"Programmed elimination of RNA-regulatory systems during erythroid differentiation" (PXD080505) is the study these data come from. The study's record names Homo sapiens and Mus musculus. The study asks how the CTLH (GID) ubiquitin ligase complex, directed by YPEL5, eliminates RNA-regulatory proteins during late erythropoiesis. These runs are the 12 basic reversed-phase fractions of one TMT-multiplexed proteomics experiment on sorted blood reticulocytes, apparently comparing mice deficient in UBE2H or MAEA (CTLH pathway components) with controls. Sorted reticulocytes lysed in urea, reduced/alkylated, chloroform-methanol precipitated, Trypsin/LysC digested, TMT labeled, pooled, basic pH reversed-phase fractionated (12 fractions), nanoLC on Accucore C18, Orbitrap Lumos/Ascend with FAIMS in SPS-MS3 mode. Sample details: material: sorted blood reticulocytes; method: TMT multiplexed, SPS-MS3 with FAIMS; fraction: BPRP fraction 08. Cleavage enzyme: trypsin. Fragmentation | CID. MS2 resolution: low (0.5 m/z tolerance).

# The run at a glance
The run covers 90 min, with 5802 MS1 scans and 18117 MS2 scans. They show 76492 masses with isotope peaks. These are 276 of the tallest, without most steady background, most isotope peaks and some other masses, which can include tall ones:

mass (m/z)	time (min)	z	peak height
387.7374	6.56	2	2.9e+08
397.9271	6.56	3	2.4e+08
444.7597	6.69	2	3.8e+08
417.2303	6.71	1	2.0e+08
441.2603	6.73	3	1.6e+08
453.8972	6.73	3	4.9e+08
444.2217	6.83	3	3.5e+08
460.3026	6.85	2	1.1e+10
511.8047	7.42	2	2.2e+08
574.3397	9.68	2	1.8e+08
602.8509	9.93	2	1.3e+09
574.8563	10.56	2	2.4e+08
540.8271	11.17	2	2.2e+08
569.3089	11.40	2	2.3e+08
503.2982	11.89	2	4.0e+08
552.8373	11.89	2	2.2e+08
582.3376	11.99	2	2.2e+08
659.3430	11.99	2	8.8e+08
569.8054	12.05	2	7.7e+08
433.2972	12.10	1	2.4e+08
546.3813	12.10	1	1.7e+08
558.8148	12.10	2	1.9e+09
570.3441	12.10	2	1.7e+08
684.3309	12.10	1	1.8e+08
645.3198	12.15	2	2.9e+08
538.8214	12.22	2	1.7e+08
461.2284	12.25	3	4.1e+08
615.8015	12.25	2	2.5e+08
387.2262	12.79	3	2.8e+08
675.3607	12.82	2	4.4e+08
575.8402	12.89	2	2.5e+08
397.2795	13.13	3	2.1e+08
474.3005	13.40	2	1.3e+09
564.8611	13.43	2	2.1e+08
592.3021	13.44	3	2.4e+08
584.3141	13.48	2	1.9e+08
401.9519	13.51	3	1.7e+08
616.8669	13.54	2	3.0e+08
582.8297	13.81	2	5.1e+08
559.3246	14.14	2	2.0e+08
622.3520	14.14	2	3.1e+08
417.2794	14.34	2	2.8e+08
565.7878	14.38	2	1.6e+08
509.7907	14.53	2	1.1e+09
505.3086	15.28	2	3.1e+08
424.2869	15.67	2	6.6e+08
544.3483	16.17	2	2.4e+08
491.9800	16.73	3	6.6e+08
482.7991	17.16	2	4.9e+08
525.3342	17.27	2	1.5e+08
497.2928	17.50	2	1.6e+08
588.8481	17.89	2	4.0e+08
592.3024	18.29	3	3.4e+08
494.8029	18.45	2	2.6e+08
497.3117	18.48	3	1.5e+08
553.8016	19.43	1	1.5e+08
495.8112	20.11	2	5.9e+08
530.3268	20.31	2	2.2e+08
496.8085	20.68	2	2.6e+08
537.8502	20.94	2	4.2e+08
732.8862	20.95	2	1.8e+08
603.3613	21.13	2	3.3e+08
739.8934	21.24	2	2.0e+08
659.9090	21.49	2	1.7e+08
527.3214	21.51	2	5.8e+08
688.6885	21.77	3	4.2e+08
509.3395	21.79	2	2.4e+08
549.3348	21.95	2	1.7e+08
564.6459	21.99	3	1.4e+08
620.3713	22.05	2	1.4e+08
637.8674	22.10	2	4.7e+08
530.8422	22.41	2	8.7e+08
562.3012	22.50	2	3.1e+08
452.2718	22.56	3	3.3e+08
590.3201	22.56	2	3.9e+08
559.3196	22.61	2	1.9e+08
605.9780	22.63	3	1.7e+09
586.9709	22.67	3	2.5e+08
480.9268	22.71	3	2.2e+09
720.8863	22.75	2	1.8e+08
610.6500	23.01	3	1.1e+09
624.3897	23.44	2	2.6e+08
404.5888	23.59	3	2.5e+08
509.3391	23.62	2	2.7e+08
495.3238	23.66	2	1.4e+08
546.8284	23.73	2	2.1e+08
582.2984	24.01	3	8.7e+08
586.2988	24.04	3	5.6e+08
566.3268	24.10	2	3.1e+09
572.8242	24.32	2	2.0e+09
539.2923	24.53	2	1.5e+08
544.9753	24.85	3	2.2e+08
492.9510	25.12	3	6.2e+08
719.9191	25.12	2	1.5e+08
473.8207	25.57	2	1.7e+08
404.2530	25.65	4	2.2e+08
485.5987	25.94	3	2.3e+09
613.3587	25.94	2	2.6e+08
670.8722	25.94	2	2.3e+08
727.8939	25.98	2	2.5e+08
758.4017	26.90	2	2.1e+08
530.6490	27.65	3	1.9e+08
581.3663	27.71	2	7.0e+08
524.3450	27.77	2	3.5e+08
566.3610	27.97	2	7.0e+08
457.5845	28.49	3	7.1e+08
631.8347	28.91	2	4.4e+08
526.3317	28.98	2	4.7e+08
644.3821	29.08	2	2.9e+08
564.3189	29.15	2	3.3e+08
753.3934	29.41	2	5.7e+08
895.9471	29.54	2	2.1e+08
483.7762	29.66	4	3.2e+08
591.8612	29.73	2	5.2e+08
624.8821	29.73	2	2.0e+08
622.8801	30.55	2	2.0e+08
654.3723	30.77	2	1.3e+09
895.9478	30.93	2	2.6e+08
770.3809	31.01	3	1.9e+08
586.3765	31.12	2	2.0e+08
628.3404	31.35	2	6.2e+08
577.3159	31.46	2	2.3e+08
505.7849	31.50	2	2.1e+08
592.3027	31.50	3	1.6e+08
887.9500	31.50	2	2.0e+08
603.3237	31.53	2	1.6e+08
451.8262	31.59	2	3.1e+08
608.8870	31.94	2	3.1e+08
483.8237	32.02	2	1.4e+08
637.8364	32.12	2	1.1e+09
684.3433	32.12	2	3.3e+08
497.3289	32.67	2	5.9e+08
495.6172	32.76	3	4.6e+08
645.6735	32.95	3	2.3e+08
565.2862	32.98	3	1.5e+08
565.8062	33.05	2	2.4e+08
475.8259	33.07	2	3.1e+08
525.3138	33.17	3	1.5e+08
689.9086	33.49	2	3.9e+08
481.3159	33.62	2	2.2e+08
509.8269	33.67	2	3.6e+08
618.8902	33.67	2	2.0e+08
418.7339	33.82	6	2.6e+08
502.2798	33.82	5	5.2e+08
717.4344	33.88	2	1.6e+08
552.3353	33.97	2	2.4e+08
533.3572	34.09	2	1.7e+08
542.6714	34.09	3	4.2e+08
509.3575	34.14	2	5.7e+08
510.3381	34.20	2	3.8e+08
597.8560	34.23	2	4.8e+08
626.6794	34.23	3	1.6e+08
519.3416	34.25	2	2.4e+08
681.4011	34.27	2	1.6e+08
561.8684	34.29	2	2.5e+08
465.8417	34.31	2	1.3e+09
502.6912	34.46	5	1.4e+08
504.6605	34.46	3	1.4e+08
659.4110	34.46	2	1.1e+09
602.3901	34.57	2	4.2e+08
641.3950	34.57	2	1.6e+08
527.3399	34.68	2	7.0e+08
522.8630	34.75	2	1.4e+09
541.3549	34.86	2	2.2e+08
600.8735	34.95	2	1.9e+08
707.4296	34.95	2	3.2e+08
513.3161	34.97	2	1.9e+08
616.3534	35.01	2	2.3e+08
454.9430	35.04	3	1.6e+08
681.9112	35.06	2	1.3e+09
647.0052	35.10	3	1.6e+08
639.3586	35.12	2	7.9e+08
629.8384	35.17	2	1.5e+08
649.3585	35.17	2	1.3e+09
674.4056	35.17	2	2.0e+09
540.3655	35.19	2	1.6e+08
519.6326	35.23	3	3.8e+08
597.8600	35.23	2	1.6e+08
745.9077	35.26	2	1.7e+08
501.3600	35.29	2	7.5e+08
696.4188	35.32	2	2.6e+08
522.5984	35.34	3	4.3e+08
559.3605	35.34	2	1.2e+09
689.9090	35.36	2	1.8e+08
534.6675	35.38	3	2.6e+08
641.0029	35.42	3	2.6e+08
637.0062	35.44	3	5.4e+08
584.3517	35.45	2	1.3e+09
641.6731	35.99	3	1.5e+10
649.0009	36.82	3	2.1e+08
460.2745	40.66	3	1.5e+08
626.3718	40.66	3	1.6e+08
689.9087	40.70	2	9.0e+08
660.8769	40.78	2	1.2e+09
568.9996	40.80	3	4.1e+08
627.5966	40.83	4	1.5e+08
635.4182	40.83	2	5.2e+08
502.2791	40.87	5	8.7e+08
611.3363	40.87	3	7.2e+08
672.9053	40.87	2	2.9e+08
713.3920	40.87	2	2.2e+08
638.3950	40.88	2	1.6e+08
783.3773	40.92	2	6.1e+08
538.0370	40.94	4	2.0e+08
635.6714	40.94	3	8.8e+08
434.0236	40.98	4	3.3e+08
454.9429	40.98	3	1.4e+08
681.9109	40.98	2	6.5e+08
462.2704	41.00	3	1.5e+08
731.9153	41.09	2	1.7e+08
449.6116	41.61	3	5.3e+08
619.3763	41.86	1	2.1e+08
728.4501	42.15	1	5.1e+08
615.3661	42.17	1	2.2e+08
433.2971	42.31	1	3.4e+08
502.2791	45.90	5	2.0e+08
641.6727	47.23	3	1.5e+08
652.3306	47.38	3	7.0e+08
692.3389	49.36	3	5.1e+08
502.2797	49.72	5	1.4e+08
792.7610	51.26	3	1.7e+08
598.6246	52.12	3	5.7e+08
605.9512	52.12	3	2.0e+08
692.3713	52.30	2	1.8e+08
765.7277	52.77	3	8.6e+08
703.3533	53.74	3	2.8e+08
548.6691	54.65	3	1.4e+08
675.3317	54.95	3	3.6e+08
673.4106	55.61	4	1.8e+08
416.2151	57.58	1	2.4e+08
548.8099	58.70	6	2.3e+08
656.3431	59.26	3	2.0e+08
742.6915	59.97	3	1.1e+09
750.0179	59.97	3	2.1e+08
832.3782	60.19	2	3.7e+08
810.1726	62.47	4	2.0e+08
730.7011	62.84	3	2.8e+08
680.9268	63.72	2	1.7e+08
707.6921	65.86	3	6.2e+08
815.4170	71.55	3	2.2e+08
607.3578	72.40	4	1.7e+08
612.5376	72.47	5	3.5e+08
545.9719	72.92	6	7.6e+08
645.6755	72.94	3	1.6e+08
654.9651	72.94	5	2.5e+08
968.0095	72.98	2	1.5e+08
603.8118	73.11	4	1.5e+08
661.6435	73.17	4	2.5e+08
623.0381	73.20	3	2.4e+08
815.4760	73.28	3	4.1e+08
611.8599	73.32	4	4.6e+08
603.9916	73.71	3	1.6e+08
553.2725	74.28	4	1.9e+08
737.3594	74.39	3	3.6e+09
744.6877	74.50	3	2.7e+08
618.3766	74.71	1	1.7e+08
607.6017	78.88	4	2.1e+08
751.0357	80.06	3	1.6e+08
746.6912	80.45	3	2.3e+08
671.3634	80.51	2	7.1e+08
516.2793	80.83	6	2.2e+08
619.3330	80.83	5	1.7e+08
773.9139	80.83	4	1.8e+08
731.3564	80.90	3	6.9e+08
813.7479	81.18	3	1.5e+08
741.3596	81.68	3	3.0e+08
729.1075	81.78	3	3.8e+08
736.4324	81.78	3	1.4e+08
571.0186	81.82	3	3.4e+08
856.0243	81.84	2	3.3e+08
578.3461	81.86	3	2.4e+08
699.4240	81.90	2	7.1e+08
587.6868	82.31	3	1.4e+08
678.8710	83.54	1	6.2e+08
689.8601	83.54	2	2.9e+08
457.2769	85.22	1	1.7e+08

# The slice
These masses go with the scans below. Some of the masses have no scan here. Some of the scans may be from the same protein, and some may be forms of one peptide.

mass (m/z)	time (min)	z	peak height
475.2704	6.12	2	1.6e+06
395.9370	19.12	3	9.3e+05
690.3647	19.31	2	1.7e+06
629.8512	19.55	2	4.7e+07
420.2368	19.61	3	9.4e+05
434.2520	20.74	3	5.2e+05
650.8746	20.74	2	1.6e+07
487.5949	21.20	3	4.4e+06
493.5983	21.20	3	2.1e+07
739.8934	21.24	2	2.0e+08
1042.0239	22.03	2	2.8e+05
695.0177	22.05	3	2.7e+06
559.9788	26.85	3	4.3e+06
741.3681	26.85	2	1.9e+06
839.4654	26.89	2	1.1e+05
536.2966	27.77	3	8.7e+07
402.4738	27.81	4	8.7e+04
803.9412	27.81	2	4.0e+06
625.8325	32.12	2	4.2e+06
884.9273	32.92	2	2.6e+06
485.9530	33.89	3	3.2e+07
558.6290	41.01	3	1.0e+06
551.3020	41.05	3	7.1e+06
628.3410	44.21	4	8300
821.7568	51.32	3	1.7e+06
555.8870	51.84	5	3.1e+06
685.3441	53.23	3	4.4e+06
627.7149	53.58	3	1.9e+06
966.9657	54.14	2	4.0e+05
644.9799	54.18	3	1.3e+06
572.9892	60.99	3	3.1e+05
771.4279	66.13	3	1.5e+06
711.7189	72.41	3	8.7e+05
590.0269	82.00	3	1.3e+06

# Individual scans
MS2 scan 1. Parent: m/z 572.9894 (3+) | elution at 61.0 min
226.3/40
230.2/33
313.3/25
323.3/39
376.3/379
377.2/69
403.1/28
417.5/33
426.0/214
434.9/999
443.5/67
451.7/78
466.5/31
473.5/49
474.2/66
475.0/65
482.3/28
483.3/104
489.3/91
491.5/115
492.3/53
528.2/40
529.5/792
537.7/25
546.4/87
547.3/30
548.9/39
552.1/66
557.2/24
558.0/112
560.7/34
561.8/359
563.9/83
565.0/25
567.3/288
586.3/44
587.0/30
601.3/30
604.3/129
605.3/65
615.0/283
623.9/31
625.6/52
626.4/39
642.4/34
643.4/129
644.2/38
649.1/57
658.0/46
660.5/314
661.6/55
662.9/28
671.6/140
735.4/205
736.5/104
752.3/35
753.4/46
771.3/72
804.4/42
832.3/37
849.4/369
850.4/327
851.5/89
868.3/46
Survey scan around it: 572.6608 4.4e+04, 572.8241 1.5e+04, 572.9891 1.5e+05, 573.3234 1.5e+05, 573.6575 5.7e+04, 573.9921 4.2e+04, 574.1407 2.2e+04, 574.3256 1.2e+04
Peak labels: 376.3 = y1 | 489.3 = y2 | 546.4 = y3 | 643.4 = y4 | 434.9 = y6++ | 604.3 = b3 | 735.4 = b4 | 849.4 = b5 | 615.0 = b9++ | 671.6 = b10++ | 567.3 = precursor-H2O+++ | 377.2 = y1 isotope | 547.3 = y3 isotope | 605.3 = b3 isotope | 736.5 = b4 isotope
Peptide matches:
1. [+229.1629]-NFLMNPQN[-17.0265]GLK[+229.1629] (0.45)
2. [+229.1629]-NFLMNPQ[-17.0265]NGLK[+229.1629] (0.30)

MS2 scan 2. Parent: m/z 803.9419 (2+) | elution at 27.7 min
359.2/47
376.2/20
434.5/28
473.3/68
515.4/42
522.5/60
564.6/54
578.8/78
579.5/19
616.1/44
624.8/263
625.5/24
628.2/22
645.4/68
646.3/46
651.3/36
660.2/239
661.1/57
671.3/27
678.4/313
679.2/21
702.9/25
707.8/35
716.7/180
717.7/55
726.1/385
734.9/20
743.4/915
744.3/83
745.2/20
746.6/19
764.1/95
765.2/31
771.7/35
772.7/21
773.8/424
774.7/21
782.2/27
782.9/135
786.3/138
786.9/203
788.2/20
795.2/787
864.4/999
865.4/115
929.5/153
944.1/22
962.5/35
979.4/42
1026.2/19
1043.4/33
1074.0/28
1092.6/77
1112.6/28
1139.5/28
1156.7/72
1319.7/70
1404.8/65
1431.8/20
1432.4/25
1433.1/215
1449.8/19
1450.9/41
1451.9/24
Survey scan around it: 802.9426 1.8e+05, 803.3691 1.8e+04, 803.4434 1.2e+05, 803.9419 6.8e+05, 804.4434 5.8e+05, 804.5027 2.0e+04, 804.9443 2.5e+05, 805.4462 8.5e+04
Peak labels: 678.4 = y5 | 864.4 = y7 | 979.4 = y8 | 1092.6 = y9 | 624.8 = y10++ | 359.2 = b1 | 515.4 = b2 | 743.4 = b4 | 929.5 = b6 | 1043.4 = b7 | 1156.7 = b8 | 1319.7 = b9 | 962.5 = y8-NH3 | 1404.8 = a10 | 795.2 = precursor-H2O++ | 679.2 = y5 isotope | 744.3 = b4 isotope | 865.4 = y7 isotope
Peptide matches:
1. [+229.1629]-ERLDGENIYIR (0.99)

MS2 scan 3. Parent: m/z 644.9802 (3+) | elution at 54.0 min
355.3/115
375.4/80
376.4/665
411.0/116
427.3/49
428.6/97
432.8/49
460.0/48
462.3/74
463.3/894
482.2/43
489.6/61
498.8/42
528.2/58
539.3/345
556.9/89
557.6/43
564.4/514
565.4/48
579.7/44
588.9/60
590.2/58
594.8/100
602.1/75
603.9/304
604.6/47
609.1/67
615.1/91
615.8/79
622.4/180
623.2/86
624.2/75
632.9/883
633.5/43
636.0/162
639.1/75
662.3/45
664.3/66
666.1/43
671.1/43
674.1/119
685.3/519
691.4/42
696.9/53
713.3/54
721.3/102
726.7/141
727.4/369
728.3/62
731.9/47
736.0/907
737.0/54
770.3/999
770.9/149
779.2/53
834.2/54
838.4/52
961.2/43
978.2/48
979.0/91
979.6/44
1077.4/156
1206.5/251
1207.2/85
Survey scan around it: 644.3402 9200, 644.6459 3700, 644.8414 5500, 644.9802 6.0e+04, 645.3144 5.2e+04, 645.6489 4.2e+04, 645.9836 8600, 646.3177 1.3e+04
Peak labels: 376.4 = y1 | 463.3 = y2 | 564.4 = y3 | 727.4 = y4 | 978.2 = b8 | 1077.4 = b9 | 539.3 = b9++ | 1206.5 = b10 | 603.9 = b10++ | 685.3 = b11++ | 736.0 = b12++ | 838.4 = y5-H2O | 594.8 = b10-H2O++ | 770.3 = b13-H2O++ | 721.3 = y10-H2O++ or y10-NH3++ | 565.4 = y3 isotope | 728.3 = y4 isotope
Peptide matches:
1. C[+57.0215]SNLC[+57.0215]TEIVEYTSK[+229.1629] (0.99)

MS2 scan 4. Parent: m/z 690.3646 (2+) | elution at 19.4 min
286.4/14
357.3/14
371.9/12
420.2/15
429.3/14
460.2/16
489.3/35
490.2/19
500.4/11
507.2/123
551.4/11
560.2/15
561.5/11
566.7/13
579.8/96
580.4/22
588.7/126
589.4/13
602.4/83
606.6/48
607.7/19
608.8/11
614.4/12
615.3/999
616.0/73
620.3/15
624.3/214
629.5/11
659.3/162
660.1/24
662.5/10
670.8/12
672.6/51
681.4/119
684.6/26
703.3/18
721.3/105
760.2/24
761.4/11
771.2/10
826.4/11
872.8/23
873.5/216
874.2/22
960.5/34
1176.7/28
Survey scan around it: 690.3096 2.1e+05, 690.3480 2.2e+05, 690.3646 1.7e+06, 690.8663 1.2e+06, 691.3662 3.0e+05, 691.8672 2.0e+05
Peak labels: 507.2 = y5 | 721.3 = y7 | 659.3 = b4 | 873.5 = b6 | 960.5 = b7 | 1176.7 = b9 | 681.4 = precursor-H2O++
Peptide matches:
1. [+229.1629]-TQTVTISDTAN (0.99)

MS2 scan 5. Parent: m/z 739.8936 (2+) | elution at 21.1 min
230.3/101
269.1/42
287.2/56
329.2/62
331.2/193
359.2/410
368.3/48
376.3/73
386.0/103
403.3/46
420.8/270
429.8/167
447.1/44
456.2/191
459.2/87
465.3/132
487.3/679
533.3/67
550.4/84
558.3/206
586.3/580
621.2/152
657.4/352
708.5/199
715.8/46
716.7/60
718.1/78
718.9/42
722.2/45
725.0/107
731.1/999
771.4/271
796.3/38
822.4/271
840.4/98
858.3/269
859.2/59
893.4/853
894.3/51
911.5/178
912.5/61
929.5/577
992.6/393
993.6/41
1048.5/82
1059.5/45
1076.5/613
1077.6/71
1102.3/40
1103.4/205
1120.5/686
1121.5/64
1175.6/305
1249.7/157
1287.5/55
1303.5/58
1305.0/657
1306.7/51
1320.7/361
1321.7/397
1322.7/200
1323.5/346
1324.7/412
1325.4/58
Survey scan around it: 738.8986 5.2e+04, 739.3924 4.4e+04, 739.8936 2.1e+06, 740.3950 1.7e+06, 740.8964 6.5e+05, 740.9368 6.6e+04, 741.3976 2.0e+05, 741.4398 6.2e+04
Peak labels: 403.3 = y3 | 550.4 = y4 | 621.2 = y5 | 708.5 = y6 | 822.4 = y7 | 893.4 = y8 | 992.6 = y9 | 1120.5 = y10 | 359.2 = b1 | 487.3 = b2 | 586.3 = b3 | 657.4 = b4 | 771.4 = b5 | 858.3 = b6 | 929.5 = b7 | 1076.5 = b8 | 1175.6 = b9 | 287.2 = y2-NH3 | 533.3 = y4-NH3 | 840.4 = b6-H2O | 911.5 = b7-H2O | 1059.5 = b8-NH3 | 1287.5 = b10-NH3 | 331.2 = a1 | 459.2 = a2 | 558.3 = a3 | 731.1 = precursor-H2O++ | 859.2 = b6 isotope | 894.3 = y8 isotope | 993.6 = y9 isotope | 1077.6 = b8 isotope | 1121.5 = y10 isotope
Peptide matches:
1. [+229.1629]-EQVANSAFVER (0.99)

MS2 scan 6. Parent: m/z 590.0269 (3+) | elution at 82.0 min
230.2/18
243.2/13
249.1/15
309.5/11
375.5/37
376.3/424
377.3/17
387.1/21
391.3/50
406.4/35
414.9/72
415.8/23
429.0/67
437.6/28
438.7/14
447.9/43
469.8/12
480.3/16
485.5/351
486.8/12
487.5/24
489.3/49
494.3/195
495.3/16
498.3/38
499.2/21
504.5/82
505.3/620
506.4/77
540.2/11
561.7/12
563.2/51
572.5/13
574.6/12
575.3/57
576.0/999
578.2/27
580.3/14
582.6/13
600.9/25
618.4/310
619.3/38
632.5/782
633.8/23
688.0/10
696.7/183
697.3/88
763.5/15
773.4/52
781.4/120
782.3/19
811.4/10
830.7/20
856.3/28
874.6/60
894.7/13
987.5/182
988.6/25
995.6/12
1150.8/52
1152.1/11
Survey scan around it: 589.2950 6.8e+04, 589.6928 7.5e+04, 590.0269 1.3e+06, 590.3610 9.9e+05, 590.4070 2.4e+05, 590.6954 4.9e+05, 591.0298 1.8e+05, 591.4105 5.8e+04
Peak labels: 376.3 = y1 | 505.3 = y2 | 618.4 = y3 | 781.4 = y4 | 391.3 = y4++ | 447.9 = y5++ | 498.3 = y6++ | 563.2 = b3 | 773.4 = b5 | 874.6 = b6 | 987.5 = b7 | 494.3 = b7++ | 1150.8 = b8 | 576.0 = b8++ | 632.5 = b9++ | 696.7 = b10++ | 489.3 = y6-H2O++ | 429.0 = b6-H2O++ | 485.5 = b7-H2O++ | 377.3 = y1 isotope | 506.4 = y2 isotope | 619.3 = y3 isotope | 782.3 = y4 isotope | 988.6 = b7 isotope
Peptide matches:
1. [+229.1629]-IGYPITLYLEK[+229.1629] (0.85)
2. [+229.1629]-LGYPITLYLEK[+229.1629] (0.15)

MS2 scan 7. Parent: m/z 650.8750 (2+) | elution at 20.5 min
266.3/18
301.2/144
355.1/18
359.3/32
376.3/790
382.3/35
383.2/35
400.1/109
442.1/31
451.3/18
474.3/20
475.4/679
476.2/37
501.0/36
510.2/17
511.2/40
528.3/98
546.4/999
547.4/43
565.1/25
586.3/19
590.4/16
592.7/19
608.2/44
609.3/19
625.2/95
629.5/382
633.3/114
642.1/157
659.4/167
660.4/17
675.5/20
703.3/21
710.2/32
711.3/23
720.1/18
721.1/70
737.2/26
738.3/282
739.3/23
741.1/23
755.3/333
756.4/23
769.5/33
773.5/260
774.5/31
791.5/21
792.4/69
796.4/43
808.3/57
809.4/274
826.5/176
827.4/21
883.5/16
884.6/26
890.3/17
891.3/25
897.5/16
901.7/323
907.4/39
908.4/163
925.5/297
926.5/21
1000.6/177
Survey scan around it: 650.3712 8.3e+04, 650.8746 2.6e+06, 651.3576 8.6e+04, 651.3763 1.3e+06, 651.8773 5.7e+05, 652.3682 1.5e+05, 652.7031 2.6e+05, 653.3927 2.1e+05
Peak labels: 376.3 = y1 | 475.4 = y2 | 546.4 = y3 | 659.4 = y4 | 773.5 = y5 | 901.7 = y6 | 1000.6 = y7 | 501.0 = y7++ | 301.2 = b3 | 400.1 = b4 | 528.3 = b5 | 755.3 = b7 | 826.5 = b8 | 925.5 = b9 | 359.3 = y1-NH3 | 884.6 = y6-NH3 | 382.3 = b4-H2O | 511.2 = b5-NH3 | 625.2 = b6-NH3 | 738.3 = b7-NH3 | 808.3 = b8-H2O | 809.4 = b8-NH3 | 907.4 = b9-H2O | 908.4 = b9-NH3 | 547.4 = y3 isotope | 660.4 = y4 isotope | 739.3 = b7-NH3 isotope | 756.4 = b7 isotope | 774.5 = y5 isotope | 827.4 = b8 isotope | 926.5 = b9 isotope
Peptide matches:
1. NGEVQNLAVK[+229.1629] (0.99)

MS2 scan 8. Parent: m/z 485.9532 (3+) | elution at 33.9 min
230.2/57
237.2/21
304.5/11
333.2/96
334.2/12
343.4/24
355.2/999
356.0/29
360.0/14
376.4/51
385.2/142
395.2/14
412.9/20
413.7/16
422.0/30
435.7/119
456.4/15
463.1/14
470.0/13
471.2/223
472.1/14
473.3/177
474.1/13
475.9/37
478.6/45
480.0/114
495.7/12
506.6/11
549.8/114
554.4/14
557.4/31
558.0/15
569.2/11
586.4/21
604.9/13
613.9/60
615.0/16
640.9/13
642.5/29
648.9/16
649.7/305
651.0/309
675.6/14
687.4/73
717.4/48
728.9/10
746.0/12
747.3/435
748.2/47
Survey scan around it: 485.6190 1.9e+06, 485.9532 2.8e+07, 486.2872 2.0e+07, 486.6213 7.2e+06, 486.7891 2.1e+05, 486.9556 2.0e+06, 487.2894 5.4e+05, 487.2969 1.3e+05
Peak labels: 473.3 = y2 | 237.2 = y2++ | 586.4 = y3 | 687.4 = y4 | 557.4 = y8++ | 343.4 = b1 | 385.2 = b5++ | 435.7 = b6++ | 480.0 = precursor-H2O+++
Peptide matches:
1. [+229.1629]-LTSTDTIPK[+229.1629] + a sodium ion in place of a proton (+21.982 Da) (site open) (0.40)

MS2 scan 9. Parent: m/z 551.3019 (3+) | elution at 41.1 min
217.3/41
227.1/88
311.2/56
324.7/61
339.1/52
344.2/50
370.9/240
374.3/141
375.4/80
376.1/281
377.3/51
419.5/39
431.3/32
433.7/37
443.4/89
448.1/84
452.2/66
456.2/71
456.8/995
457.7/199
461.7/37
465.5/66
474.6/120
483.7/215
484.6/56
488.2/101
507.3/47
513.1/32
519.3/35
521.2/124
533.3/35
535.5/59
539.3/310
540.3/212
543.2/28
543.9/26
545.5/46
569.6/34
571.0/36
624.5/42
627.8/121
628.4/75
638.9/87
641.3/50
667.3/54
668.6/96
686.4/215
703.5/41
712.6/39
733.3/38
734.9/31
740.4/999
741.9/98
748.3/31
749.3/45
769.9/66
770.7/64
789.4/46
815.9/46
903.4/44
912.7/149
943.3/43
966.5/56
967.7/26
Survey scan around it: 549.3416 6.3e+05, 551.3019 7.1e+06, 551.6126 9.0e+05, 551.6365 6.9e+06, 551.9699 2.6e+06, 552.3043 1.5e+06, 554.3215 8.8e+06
Peak labels: 376.1 = y1 | 539.3 = y2 | 686.4 = y3 | 912.7 = y5 | 456.8 = y5++ | 740.4 = b4 | 370.9 = b4++ | 966.5 = b6 | 483.7 = b6++ | 638.9 = b8++ | 521.2 = y2-H2O | 377.3 = y1 isotope
Peptide matches:
1. [+229.1629]-HEMLPEFYK[+229.1629] (0.99)

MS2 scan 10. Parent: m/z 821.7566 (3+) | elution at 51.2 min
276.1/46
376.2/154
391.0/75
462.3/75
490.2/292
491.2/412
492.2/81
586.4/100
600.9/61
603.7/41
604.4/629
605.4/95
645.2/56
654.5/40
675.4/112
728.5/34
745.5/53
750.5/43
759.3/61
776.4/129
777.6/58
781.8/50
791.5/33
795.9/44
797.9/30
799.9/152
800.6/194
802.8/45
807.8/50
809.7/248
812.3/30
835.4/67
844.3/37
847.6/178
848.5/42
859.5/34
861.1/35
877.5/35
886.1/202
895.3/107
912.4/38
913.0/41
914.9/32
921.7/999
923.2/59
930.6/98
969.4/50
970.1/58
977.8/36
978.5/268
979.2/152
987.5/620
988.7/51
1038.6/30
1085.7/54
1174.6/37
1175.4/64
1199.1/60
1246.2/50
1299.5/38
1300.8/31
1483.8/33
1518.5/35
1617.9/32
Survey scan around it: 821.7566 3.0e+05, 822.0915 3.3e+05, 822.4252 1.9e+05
Peak labels: 376.2 = y1 | 491.2 = y2 | 604.4 = y3 | 675.4 = y4 | 776.4 = y5 | 847.6 = y6 | 802.8 = y15++ | 987.5 = y20++ | 276.1 = b2 | 391.0 = b3 | 490.2 = b4 | 859.5 = b9 | 1174.6 = b12 | 844.3 = b19++ | 930.6 = b21++ | 586.4 = y3-H2O | 799.9 = b18-H2O++ | 835.4 = b19-H2O++ | 886.1 = b20-H2O++ | 921.7 = b21-H2O++ | 895.3 = y18++ or b20++ | 492.2 = y2 isotope | 605.4 = y3 isotope | 777.6 = y5 isotope | 848.5 = y6 isotope
Peptide matches:
1. FQDVPSAGGESVAGGGTVATALDK[+229.1629] (0.99)

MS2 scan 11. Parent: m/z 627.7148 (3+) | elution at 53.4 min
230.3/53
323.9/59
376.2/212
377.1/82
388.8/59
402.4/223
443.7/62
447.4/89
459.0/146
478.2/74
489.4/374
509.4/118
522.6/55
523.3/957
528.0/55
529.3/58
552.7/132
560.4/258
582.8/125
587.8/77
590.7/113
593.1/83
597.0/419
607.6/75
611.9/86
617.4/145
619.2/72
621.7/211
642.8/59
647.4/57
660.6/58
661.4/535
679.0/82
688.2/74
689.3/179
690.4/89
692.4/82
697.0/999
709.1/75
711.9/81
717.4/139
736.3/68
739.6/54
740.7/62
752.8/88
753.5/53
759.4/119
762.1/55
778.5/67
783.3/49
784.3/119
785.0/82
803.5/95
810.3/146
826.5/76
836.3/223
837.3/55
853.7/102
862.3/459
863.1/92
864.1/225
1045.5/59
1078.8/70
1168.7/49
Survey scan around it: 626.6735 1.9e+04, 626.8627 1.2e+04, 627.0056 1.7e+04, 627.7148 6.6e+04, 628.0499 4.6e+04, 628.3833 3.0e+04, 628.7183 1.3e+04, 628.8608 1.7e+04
Peak labels: 376.2 = y1 | 489.4 = y2 | 560.4 = y3 | 689.3 = y4 | 836.3 = y5 | 1078.8 = y7 | 803.5 = b3 | 402.4 = b3++ | 459.0 = b4++ | 1045.5 = b5 | 523.3 = b5++ | 597.0 = b6++ | 661.4 = b7++ | 697.0 = b8++ | 753.5 = b9++ | 587.8 = b6-H2O++ | 621.7 = precursor-H2O+++ | 690.4 = y4 isotope | 837.3 = y5 isotope
Peptide matches:
1. [+229.1629]-K[+229.1629]SELEFEALK[+229.1629] (0.99)

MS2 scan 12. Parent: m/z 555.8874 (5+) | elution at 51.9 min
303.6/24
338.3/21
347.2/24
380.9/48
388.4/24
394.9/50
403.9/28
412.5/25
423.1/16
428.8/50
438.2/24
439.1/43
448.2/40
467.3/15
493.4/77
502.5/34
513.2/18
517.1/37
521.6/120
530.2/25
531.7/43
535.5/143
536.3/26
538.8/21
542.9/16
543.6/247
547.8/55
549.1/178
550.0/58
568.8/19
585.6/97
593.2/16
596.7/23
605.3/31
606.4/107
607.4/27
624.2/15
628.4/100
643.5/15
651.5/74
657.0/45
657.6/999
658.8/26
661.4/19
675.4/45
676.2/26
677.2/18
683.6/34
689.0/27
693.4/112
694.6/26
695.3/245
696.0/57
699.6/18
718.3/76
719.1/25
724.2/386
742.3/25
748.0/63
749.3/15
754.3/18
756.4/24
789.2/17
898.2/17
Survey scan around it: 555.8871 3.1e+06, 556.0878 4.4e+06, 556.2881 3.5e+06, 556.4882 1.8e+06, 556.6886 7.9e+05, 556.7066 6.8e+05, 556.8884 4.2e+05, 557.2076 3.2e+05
Peak labels: none
Peptide matches: unassigned

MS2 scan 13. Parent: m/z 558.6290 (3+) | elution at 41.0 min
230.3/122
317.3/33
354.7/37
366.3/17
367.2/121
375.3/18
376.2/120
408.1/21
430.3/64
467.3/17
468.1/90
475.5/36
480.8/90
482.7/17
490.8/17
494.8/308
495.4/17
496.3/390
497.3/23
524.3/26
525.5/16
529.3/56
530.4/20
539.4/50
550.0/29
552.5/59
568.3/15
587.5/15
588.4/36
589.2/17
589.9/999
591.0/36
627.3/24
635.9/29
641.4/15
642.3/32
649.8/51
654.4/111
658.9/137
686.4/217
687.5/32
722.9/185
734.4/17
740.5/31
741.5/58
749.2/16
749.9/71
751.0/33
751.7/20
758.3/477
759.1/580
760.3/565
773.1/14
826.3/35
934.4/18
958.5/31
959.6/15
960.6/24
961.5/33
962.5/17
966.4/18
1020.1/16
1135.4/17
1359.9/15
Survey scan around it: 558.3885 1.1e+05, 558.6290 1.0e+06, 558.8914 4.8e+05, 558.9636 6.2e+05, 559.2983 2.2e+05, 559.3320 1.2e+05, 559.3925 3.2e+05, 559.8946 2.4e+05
Peak labels: none
Peptide matches: unassigned

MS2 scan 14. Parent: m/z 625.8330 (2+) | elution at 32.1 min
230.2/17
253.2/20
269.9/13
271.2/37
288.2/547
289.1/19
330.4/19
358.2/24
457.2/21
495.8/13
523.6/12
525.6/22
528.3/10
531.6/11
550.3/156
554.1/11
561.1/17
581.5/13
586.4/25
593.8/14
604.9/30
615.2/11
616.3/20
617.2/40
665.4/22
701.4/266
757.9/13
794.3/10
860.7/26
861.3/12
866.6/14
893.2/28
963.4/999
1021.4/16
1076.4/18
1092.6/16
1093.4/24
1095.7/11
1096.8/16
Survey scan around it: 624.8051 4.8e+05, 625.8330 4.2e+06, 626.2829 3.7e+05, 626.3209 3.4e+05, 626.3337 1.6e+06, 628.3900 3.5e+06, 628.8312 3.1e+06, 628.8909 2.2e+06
Peak labels: 288.2 = y2 | 550.3 = y4 | 665.4 = y5 | 893.2 = y7 | 358.2 = b1 | 457.2 = b2 | 586.4 = b3 | 701.4 = b4 | 963.4 = b6 | 271.2 = y2-NH3
Peptide matches:
1. [+229.1629]-QVEDFDLR (0.99)

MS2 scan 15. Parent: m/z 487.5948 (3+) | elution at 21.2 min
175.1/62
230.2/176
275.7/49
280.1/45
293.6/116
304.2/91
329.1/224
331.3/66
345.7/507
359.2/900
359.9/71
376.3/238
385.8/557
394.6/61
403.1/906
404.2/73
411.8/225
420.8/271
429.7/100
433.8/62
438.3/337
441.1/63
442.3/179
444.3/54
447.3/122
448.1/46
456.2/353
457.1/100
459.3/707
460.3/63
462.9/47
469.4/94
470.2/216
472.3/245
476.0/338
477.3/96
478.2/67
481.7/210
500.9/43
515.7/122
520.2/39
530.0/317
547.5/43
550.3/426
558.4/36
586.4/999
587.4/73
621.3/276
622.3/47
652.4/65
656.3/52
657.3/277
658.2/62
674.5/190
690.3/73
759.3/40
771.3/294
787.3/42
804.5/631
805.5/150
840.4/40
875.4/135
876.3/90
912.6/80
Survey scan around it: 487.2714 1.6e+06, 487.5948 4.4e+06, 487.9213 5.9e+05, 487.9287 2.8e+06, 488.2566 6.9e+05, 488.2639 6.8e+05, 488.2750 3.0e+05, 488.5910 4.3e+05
Relative to scan 5, this peptide measures about 18.01 Da lighter. The peaks in common include scan 5's b1, b3, b4, b5, y4 and y5. Moved by the same mass: that scan's b6 to 840.4, y6 to 690.3, y7 to 804.5, y8 to 875.4.
Peak labels: 175.1 = y1 | 304.2 = y2 | 550.3 = y4 | 275.7 = y4++ | 621.3 = y5 | 690.3 = y6 | 345.7 = y6++ | 804.5 = y7 | 875.4 = y8 | 438.3 = y8++ | 359.2 = b1 | 586.4 = b3 | 657.3 = b4 | 771.3 = b5 | 840.4 = b6 | 420.8 = b6++ | 456.2 = b7++ | 530.0 = b8++ | 470.2 = b2-NH3 | 411.8 = b6-H2O++ | 447.3 = b7-H2O++ | 331.3 = a1 | 459.3 = a2 | 558.4 = a3 | 403.1 = y3 or y7++ | 481.7 = precursor-H2O+++ | 587.4 = b3 isotope | 622.3 = y5 isotope | 658.2 = b4 isotope | 805.5 = y7 isotope | 876.3 = y8 isotope
Peptide matches:
1. [+229.1629]-EQVANS[-18.0106]AFVER (0.90)

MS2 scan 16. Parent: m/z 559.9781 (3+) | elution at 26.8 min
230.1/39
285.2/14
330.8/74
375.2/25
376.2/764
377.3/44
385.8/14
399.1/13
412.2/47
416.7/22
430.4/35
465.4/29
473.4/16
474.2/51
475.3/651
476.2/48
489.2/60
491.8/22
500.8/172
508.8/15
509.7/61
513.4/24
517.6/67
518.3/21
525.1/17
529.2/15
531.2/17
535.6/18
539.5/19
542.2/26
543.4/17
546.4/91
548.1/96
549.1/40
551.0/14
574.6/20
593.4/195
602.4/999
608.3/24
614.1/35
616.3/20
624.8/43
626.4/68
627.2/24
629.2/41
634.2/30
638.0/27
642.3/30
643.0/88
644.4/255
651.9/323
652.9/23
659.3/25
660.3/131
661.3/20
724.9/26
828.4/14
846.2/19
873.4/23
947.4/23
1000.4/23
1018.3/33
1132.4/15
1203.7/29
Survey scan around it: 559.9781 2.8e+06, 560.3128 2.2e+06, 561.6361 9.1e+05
Peak labels: 376.2 = y1 | 475.3 = y2 | 546.4 = y3 | 660.3 = y4 | 330.8 = y4++ | 624.8 = y10++ | 724.9 = y12++ | 230.1 = b2 | 644.4 = b6 | 1203.7 = b12 | 602.4 = b12++ | 651.9 = b13++ | 412.2 = b4-H2O | 626.4 = b6-H2O | 500.8 = b10-H2O++ | 593.4 = b12-H2O++ | 643.0 = b13-H2O++ | 377.3 = y1 isotope | 476.2 = y2 isotope | 627.2 = b6-H2O isotope | 661.3 = y4 isotope
Peptide matches:
1. TQTVTISDTANAVK[+229.1629] (0.99)

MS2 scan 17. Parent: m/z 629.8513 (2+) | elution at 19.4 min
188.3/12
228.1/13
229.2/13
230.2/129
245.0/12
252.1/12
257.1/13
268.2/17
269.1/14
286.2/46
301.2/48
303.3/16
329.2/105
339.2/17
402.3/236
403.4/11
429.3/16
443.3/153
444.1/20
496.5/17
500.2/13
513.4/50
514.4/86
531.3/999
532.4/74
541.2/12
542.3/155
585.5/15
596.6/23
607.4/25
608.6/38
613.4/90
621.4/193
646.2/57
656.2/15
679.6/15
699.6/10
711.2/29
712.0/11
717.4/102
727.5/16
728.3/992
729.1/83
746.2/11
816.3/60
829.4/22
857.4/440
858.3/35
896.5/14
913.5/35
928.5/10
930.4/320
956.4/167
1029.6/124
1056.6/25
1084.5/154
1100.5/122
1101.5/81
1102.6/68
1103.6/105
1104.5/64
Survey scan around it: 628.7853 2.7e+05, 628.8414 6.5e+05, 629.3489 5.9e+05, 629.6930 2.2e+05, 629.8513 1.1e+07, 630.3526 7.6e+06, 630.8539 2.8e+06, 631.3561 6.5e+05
Peak labels: 402.3 = y3 | 531.3 = y4 | 646.2 = y5 | 717.4 = y6 | 816.3 = y7 | 930.4 = y8 | 329.2 = b1 | 443.3 = b2 | 542.3 = b3 | 613.4 = b4 | 728.3 = b5 | 857.4 = b6 | 956.4 = b7 | 1084.5 = b8 | 286.2 = y2-NH3 | 513.4 = y4-H2O | 913.5 = y8-NH3 | 301.2 = a1 | 514.4 = a3 | 829.4 = a6 | 1056.6 = a8 | 403.4 = y3 isotope | 532.4 = y4 isotope | 729.1 = b5 isotope | 858.3 = b6 isotope
Peptide matches:
1. [+229.1629]-VNVADEVQR (0.99)

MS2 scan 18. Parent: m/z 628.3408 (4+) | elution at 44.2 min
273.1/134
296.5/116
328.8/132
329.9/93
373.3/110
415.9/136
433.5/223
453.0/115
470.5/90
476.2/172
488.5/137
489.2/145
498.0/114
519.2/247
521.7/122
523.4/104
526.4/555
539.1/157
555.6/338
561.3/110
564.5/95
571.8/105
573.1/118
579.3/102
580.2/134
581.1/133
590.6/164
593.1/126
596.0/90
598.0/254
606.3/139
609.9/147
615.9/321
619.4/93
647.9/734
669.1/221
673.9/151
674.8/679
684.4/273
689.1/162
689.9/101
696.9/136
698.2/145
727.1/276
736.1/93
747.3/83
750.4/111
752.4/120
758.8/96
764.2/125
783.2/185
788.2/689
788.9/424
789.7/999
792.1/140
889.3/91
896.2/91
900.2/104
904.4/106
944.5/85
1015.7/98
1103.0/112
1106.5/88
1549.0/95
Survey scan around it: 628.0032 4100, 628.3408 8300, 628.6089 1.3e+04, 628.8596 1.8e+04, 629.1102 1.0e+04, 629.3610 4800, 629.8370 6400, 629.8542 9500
Peak labels: none
Peptide matches: unassigned

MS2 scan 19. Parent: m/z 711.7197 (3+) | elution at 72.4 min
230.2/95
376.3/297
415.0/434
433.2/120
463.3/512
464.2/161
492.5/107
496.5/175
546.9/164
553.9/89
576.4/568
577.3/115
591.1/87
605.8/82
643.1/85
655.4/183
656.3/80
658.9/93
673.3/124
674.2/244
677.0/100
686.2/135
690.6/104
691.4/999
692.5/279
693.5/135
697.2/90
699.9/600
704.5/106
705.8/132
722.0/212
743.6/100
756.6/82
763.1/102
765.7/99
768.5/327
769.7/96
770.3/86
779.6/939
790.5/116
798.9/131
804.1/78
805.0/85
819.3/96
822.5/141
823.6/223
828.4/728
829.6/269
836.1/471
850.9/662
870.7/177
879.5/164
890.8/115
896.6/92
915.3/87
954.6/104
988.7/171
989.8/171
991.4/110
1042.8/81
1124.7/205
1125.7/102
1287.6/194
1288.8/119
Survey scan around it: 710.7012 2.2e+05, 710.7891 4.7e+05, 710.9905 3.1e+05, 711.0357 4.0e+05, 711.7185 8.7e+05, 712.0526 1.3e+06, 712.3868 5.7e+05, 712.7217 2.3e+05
Peak labels: 376.3 = y1 | 463.3 = y2 | 576.4 = y3 | 691.4 = y4 | 828.4 = y5 | 415.0 = y5++ | 991.4 = y6 | 496.5 = y6++ | 546.9 = y7++ | 492.5 = b2 | 655.4 = b3 | 768.5 = b4 | 954.6 = b5 | 722.0 = b9++ | 779.6 = b10++ | 836.1 = b11++ | 879.5 = b12++ | 1124.7 = b7-H2O | 1287.6 = b8-H2O | 770.3 = b10-H2O++ | 870.7 = b12-H2O++ or y12++ | 705.8 = precursor-H2O+++ | 464.2 = y2 isotope | 577.3 = y3 isotope | 656.3 = b3 isotope | 692.5 = y4 isotope | 769.7 = b4 isotope | 829.6 = y5 isotope | 1125.7 = b7-H2O isotope | 1288.8 = b8-H2O isotope
Peptide matches:
1. [+229.1629]-YVYIWSTYHDLSK[+229.1629] (0.99)

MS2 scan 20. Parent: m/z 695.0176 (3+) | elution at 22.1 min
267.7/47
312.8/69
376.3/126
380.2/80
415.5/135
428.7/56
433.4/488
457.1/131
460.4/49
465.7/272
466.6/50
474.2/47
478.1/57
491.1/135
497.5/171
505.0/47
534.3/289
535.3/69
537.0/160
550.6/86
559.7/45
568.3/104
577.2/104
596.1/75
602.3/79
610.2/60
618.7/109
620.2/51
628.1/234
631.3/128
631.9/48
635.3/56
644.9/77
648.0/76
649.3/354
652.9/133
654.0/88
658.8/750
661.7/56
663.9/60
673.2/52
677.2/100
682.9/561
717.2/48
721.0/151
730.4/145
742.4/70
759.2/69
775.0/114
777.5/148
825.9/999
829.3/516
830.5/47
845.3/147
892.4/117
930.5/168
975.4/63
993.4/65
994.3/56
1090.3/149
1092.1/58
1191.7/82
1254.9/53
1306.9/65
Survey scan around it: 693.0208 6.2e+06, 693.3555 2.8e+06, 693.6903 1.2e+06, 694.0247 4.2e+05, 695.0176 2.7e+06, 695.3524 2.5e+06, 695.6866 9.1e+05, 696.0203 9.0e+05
Peak labels: 376.3 = y1 | 433.4 = y2 | 534.3 = y3 | 267.7 = y3++ | 649.3 = y4 | 777.5 = y5 | 892.4 = y6 | 993.4 = y7 | 497.5 = y7++ | 577.2 = y8++ | 628.1 = y9++ | 677.2 = y10++ | 602.3 = b4 | 730.4 = b5 | 829.3 = b6 | 930.5 = b7 | 465.7 = b7++ | 1191.7 = b9 | 825.9 = b13++ | 631.3 = y4-H2O | 568.3 = y8-H2O++ | 618.7 = y9-H2O++ | 537.0 = b8-H2O++ | 644.9 = b10-H2O++ | 845.3 = b14-H2O++ | 535.3 = y3 isotope
Peptide matches:
1. [+229.1629]-DGSLQVTC[+57.0215]TDQDTGK[+229.1629] (0.99)

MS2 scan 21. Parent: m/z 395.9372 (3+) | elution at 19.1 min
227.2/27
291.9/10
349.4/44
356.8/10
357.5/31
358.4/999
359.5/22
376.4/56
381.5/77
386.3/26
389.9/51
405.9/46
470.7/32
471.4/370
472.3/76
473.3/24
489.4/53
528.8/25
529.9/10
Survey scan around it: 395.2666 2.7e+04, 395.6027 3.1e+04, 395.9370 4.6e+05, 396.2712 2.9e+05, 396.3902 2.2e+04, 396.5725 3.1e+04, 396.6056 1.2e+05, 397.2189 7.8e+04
Peak labels: 376.4 = y1 | 489.4 = y2 | 358.4 = y4++ | 471.4 = b3 | 405.9 = b6++ | 472.3 = b3 isotope
Peptide matches:
1. [+229.1629]-GPSLLLK[+229.1629] (0.70)

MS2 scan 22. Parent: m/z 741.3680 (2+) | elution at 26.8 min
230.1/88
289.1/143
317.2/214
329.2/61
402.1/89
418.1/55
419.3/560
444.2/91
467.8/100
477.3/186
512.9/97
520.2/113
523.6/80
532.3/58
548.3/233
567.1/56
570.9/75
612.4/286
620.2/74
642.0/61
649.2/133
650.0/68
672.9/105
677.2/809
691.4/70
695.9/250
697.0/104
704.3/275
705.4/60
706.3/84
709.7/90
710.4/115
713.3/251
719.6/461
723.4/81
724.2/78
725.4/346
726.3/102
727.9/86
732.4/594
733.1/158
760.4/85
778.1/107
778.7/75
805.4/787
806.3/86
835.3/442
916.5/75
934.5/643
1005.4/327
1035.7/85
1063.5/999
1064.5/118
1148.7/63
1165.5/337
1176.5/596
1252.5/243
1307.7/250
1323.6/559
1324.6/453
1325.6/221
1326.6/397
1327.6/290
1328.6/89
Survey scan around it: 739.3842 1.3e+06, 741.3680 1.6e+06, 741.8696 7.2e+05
Peak labels: 419.3 = y3 | 704.3 = y6 | 805.4 = y7 | 934.5 = y8 | 467.8 = y8++ | 1005.4 = y9 | 1165.5 = y10 | 317.2 = b1 | 477.3 = b2 | 677.2 = b4 | 835.3 = b6 | 1063.5 = b8 | 1176.5 = b9 | 1307.7 = b10 | 760.4 = b5-H2O | 520.2 = a3 | 649.2 = a4 | 289.1 = y2-NH3 or a1 | 548.3 = y4 or b3 | 732.4 = precursor-H2O++ | 705.4 = y6 isotope | 806.3 = y7 isotope | 1064.5 = b8 isotope
Peptide matches:
1. [+229.1629]-SC[+57.0215]AETGVELMR (0.99)

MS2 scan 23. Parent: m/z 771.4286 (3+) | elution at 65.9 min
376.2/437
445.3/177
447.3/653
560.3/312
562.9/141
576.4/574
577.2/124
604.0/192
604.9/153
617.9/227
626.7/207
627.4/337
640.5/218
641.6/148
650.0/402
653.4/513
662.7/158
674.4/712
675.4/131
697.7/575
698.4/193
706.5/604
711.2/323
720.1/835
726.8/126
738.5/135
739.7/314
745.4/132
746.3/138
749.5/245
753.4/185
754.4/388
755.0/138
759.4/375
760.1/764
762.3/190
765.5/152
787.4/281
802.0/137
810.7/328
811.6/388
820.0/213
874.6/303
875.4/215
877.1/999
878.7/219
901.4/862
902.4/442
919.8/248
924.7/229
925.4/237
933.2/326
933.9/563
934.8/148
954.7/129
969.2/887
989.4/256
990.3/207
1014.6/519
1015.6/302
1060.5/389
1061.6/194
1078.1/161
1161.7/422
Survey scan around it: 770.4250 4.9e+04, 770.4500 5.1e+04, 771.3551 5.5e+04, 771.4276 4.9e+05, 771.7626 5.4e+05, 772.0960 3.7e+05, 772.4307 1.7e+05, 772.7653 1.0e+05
Peak labels: 376.2 = y1 | 447.3 = y2 | 560.3 = y3 | 674.4 = y4 | 787.4 = y5 | 874.6 = y6 | 989.4 = y7 | 1060.5 = y8 | 1161.7 = y9 | 650.0 = y10++ | 706.5 = y11++ | 901.4 = b6 | 1014.6 = b7 | 576.4 = b8++ | 626.7 = b9++ | 662.7 = b10++ | 720.1 = b11++ | 820.0 = b13++ | 877.1 = b14++ | 933.9 = b15++ | 969.2 = b16++ | 924.7 = b15-H2O++ | 617.9 = b9-H2O++ or y15+++ | 765.5 = precursor-H2O+++ | 675.4 = y4 isotope | 902.4 = b6 isotope | 1015.6 = b7 isotope | 1061.6 = y8 isotope
Peptide matches:
1. [+229.1629]-MTPINDLHTADSLNLAK[+229.1629] (0.99)

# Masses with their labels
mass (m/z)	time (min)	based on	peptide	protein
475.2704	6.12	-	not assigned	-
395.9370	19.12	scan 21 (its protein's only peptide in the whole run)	[+229.1629]-GPSLLLK[+229.1629] (uncertain)	TUT4, if the peptide is right (rests on one peptide)
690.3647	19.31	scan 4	[+229.1629]-TQTVTISDTAN	Epb41
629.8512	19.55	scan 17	[+229.1629]-VNVADEVQR	Add2
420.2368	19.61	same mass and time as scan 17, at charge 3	[+229.1629]-VNVADEVQR	Add2
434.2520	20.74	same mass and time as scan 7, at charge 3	NGEVQNLAVK[+229.1629]	Cand1 (or a close relative)
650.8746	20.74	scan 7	NGEVQNLAVK[+229.1629]	Cand1 (or a close relative)
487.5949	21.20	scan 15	[+229.1629]-EQVANS[-18.0106]AFVER	Hsp90ab1 (or a close relative)
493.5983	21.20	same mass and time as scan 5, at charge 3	[+229.1629]-EQVANSAFVER	Hsp90ab1 (or a close relative)
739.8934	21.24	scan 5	[+229.1629]-EQVANSAFVER	Hsp90ab1 (or a close relative)
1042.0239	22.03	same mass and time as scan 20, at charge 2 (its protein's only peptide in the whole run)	[+229.1629]-DGSLQVTC[+57.0215]TDQDTGK[+229.1629]	Hspa14 (rests on one peptide)
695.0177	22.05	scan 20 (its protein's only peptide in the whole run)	[+229.1629]-DGSLQVTC[+57.0215]TDQDTGK[+229.1629]	Hspa14 (rests on one peptide)
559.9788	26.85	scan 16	TQTVTISDTANAVK[+229.1629]	Epb41
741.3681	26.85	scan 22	[+229.1629]-SC[+57.0215]AETGVELMR	Ublcp1
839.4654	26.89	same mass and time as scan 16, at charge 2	TQTVTISDTANAVK[+229.1629]	Epb41
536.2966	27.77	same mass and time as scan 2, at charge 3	[+229.1629]-ERLDGENIYIR	Epb41
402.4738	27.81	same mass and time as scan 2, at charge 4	[+229.1629]-ERLDGENIYIR	Epb41
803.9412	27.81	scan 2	[+229.1629]-ERLDGENIYIR	Epb41
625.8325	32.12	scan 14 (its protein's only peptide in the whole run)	[+229.1629]-QVEDFDLR	Herc6 (rests on one peptide)
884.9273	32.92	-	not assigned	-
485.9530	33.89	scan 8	[+229.1629]-LTSTDTIPK[+229.1629] with a sodium ion in place of a proton (+21.982 Da); the site is not settled (only a guess)	Epb41, if the peptide is right
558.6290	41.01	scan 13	not assigned	-
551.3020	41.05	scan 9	[+229.1629]-HEMLPEFYK[+229.1629]	Cand1
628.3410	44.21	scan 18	not assigned	-
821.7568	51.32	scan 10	FQDVPSAGGESVAGGGTVATALDK[+229.1629]	Cast
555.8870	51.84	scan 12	not assigned	-
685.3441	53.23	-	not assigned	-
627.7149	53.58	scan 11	[+229.1629]-K[+229.1629]SELEFEALK[+229.1629]	Wdr44
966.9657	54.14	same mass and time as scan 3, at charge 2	C[+57.0215]SNLC[+57.0215]TEIVEYTSK[+229.1629]	Rrm1
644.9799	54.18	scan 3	C[+57.0215]SNLC[+57.0215]TEIVEYTSK[+229.1629]	Rrm1
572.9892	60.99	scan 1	[+229.1629]-NFLMNPQN[-17.0265]GLK[+229.1629] (only a guess)	Ublcp1, if the peptide is right
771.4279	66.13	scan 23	[+229.1629]-MTPINDLHTADSLNLAK[+229.1629]	Add2
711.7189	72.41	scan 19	[+229.1629]-YVYIWSTYHDLSK[+229.1629]	Wdr44
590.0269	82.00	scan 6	[+229.1629]-IGYPITLYLEK[+229.1629]	Hsp90ab1 (or a close relative)

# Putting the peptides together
- Scans 2, 4 and 16: 3 peptides of Protein 4.1 (Epb41, P48193). These scans cover residues 646-656 and 728-741 of its 858 residues. Scan 8 may belong here too.
- Scans 5, 6 and 15: 2 peptides of Heat shock protein HSP 90-beta (Hsp90ab1, P11499). These scans cover residues 209-219 and 492-502 of its 724 residues. Each could also come from a close relative.
- Scans 7 and 9: 2 peptides of Cullin-associated NEDD8-dissociated protein 1 (Cand1, Q6ZQ38). These scans cover residues 61-70 and 365-373 of its 1230 residues. 1 of the peptides could also come from a close relative.
- Scans 11 and 19: 2 peptides of WD repeat-containing protein 44 (Wdr44, Q6NVE8). These scans cover residues 263-272 and 811-823 of its 915 residues.
- Scans 17 and 23: 2 peptides of Beta-adducin (Add2, Q9QYB8). These scans cover residues 112-128 and 443-451 of its 725 residues.